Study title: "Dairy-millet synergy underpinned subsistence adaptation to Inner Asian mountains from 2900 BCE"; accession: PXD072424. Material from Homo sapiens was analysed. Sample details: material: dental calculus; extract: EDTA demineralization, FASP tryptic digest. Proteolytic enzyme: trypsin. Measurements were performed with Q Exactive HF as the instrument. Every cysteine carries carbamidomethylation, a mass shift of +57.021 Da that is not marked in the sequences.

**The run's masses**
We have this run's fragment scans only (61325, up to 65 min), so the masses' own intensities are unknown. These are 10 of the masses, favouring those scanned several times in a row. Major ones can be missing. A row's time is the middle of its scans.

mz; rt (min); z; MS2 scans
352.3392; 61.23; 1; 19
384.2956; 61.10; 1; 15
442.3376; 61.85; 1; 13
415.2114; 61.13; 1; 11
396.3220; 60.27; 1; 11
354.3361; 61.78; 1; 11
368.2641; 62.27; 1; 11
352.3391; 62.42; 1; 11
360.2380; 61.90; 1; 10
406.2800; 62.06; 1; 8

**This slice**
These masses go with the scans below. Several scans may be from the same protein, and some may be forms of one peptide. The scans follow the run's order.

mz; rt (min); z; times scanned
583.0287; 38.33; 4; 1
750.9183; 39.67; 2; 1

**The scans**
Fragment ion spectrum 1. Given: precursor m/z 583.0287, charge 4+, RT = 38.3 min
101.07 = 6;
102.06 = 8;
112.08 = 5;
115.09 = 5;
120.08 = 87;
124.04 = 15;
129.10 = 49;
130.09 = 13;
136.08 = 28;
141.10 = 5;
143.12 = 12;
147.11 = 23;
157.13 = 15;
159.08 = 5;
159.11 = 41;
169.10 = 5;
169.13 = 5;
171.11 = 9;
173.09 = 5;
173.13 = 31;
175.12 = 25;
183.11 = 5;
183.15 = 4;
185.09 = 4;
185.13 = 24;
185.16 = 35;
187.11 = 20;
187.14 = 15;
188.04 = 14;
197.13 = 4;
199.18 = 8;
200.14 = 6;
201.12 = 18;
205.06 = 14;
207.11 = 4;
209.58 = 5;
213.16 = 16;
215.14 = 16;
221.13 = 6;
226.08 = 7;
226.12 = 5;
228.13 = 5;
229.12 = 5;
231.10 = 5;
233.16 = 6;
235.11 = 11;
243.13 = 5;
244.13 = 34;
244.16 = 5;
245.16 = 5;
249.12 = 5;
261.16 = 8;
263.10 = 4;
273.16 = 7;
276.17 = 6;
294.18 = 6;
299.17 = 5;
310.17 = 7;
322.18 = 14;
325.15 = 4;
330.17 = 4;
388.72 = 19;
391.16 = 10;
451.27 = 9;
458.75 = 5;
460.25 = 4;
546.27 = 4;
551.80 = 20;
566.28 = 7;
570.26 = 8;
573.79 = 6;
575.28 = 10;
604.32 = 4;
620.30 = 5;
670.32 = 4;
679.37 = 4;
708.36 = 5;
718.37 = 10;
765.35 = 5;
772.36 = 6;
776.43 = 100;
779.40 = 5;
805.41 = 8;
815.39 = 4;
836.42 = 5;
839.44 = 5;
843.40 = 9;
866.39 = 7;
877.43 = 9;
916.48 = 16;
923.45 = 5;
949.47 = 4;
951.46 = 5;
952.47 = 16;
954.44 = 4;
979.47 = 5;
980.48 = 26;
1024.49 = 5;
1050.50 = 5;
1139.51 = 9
Explained peaks:
102.06	immonium E
120.08	immonium F
129.10	y1-H2O
130.09	y1-NH3
147.11	y1
183.11	y3^2
294.18	y2
325.15	b3-NH3
570.26	y10^2
836.42	y7
877.43	y16^2
1024.49	y9
1139.51	y10
Rank 1: NNLSFIETSALDSTNVEEAFK
Est. probability: 90%
From: Ras-related protein Rab-11B (RAB11B, Q15907)

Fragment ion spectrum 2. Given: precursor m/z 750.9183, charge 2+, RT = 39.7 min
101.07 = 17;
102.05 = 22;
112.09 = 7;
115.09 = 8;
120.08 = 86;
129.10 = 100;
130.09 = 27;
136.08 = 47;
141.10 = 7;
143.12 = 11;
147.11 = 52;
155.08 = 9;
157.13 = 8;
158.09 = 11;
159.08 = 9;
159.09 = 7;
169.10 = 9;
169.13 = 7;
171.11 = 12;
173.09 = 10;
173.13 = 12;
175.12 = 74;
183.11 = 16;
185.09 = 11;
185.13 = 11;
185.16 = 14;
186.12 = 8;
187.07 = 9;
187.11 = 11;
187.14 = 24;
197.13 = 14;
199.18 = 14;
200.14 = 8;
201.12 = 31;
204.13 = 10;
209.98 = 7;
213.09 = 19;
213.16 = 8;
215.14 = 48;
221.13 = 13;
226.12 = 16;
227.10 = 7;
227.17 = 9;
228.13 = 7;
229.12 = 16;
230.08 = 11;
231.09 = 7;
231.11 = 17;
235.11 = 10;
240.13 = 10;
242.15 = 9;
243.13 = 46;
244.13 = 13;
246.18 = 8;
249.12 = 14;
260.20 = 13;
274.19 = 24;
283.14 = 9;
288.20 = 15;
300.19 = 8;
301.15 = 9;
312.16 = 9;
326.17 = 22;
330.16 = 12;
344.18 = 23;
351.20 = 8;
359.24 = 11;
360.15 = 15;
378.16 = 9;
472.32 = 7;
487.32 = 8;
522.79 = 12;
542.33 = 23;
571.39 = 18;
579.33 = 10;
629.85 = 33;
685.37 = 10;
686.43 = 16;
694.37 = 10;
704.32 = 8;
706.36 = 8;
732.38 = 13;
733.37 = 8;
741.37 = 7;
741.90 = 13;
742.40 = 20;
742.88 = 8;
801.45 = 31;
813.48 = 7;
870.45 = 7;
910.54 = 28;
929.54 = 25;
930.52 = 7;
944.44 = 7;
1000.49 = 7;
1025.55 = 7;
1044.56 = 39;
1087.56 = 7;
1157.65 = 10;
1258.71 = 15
Explained peaks:
102.05	immonium E
112.09	immonium R-NH3
158.09	y1-NH3
175.12	y1
215.14	a2
243.13	b2
288.20	y2
312.16	TLD-H2O internal
326.17	b3-H2O
330.16	TLD internal
344.18	b3
359.24	y3
472.32	y4
522.79	y9^2
571.39	y5
579.33	y10^2
629.85	y11^2
685.37	y12-H2O^2
694.37	y12^2
741.90	prec-H2O^2
742.40	prec-NH3^2
801.45	y7
929.54	y8
1044.56	y9
1157.65	y10
1258.71	y11
Rank 1: LETLDKN(+0.98)N(+0.98)VLAIR
Est. probability: 99%
From: Olfactomedin-4 (OLFM4, Q6UX06)

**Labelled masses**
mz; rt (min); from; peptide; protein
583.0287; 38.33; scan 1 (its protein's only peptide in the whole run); NNLSFIETSALDSTNVEEAFK; RAB11B (rests on one peptide)
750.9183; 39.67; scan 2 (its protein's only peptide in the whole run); LETLDKN(+0.98)N(+0.98)VLAIR; OLFM4 (rests on one peptide)